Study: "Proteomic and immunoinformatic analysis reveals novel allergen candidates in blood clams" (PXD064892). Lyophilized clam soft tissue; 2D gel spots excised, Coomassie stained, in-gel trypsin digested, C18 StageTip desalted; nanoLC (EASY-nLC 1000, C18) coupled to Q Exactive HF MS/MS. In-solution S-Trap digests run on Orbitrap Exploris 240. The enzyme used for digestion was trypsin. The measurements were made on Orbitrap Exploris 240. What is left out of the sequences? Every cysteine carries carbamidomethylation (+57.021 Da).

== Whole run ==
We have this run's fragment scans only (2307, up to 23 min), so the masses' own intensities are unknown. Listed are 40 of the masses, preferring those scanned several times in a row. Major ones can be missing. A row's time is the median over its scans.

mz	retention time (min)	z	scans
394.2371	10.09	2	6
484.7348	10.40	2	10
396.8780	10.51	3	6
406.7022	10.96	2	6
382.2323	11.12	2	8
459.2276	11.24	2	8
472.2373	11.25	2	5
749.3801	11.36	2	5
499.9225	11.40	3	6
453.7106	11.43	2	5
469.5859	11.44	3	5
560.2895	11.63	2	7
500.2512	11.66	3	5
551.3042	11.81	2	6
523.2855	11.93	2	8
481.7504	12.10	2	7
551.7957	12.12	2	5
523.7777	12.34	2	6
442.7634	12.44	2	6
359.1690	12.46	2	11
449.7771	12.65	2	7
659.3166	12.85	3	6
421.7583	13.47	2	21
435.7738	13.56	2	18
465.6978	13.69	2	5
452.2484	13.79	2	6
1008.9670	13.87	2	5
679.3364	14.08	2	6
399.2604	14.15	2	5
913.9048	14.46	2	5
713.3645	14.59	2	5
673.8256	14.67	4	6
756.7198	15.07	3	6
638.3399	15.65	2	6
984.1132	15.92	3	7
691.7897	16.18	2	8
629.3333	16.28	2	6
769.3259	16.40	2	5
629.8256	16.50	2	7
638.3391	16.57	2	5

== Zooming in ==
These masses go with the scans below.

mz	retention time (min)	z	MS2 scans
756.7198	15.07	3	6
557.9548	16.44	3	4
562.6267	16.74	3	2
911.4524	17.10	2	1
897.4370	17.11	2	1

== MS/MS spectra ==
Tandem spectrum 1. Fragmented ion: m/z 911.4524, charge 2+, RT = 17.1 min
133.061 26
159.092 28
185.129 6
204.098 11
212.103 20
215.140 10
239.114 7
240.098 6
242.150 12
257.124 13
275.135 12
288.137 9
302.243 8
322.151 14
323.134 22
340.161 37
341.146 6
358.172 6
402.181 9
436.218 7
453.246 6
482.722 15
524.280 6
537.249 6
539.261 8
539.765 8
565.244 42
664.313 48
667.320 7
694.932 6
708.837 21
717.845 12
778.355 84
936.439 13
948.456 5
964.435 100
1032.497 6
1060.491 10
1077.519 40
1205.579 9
Sequence: [+28.0313]-VCNYVNWIQQTIAAN
How sure: 0.90
Fragment annotation:
mz,ion
133.061,y1
159.092,imm W
185.129,internal IA
204.098,y2
215.140,internal TI
242.150,internal IQ
257.124,y3-H2O
275.135,y3
288.137,b2
340.161,internal QQT-H2O
358.172,internal QQT
402.181,b3
537.249,a4
565.244,b4
664.313,b5
778.355,b6
936.439,a7
964.435,b7
1060.491,b8-NH3
1077.519,b8
1205.579,b9

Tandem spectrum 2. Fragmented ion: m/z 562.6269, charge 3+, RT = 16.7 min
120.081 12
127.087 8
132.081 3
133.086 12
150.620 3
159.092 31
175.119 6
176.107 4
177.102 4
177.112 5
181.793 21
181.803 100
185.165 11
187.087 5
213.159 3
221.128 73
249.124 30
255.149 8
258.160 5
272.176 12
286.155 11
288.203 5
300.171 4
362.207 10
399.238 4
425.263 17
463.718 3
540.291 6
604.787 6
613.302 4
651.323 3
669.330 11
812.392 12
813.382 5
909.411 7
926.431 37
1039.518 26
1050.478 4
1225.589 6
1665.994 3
Sequence: TFLVWINE[+14.0157]EDHLR
How sure: 0.90
Fragment annotation:
mz,ion
120.081,imm F
159.092,imm W
175.119,y1
185.165,internal LV-CO
213.159,internal LV
221.128,a2
249.124,b2
258.160,internal VW-CO
272.176,internal WI-CO
286.155,internal VW
288.203,y2
300.171,internal WI
362.207,b3
399.238,internal LVW
425.263,y3
463.718,y7++
540.291,y4
604.787,y9-NH3++
613.302,y9++
651.323,y5-H2O
669.330,y5
812.392,y6
909.411,y7-NH3
926.431,y7
1039.518,y8
1225.589,y9

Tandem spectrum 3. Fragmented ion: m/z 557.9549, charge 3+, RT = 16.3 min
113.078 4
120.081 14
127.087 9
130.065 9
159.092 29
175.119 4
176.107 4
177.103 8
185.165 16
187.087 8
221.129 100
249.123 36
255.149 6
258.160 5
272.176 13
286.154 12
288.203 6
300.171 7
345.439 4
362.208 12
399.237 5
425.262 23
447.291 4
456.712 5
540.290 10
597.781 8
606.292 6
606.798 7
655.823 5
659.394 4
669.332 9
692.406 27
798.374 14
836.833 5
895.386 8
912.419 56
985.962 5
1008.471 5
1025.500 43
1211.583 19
Against scan 2, the neutral mass is about 14.02 Da lighter. The peaks in common include scan 2's b2, b3, y1, y2, y3, y4 and y5. Moved by the same mass, divided by the ion's charge: that scan's y6 to 798.374, y7 to 912.419, y7++ to 456.712, y8 to 1025.500, y9 to 1211.583.
Sequence: TFLVWINEEDHLR
How sure: 0.99
Fragment annotation:
mz,ion
120.081,imm F
159.092,imm W
175.119,y1
221.129,a2
249.123,b2
258.160,internal VW-CO
272.176,internal WI-CO
286.154,internal VW
288.203,y2
300.171,internal WI
362.208,b3
399.237,internal LVW
425.262,y3
456.712,y7++
540.290,y4
597.781,y9-NH3++
606.292,y9++
606.798,y9++ isotope
655.823,y10++
669.332,y5
798.374,y6
895.386,y7-NH3
912.419,y7
1008.471,y8-NH3
1025.500,y8
1211.583,y9

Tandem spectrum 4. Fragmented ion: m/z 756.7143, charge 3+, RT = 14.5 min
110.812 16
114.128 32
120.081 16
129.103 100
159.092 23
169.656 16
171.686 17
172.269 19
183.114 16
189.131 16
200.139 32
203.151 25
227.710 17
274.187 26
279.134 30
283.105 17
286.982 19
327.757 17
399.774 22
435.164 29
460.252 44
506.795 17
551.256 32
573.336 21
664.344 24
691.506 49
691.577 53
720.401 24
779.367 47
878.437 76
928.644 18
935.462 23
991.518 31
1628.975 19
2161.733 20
Sequence: LESTLN[+0.9840]YGLERVWTVACQK
How sure: 0.20
Other possibilities: AGVEPLETLRQQMHEDRMK [0.15]; LESTLNYGLERVWTVACQ[+0.9840]K [0.05]
Fragment annotation for the first candidate:
mz,ion
129.103,y1-H2O
159.092,imm W
991.518,y8

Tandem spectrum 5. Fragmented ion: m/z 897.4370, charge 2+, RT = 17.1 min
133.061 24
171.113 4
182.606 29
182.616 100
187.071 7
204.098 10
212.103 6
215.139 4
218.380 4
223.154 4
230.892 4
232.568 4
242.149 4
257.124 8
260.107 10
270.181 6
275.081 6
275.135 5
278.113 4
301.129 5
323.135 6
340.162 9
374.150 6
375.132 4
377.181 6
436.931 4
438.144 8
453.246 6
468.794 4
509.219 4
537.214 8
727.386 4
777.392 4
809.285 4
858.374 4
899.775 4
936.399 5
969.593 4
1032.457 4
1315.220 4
Against scan 1, this peptide measures about 28.03 Da lighter. Shared peaks include scan 1's y1, y2 and y3. Shifted by that mass: scan 1's b2 to 260.107, b3 to 374.150, b4 to 537.214, b7 to 936.399.
Sequence: VCNYVNWIQQTIAAN
How sure: 0.99
Fragment annotation:
mz,ion
133.061,y1
187.071,y2-NH3
204.098,y2
257.124,y3-H2O
260.107,b2
275.135,y3
374.150,b3
377.181,internal NYV
438.144,internal CNY
509.219,a4
537.214,b4
936.399,b7
1032.457,b8-NH3

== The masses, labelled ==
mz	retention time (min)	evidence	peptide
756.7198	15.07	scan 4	LESTLN[+0.9840]YGLERVWTVACQK (only a guess)
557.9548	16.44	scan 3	TFLVWINEEDHLR
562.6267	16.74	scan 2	TFLVWINE[+14.0157]EDHLR
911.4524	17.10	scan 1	[+28.0313]-VCNYVNWIQQTIAAN
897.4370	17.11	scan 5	VCNYVNWIQQTIAAN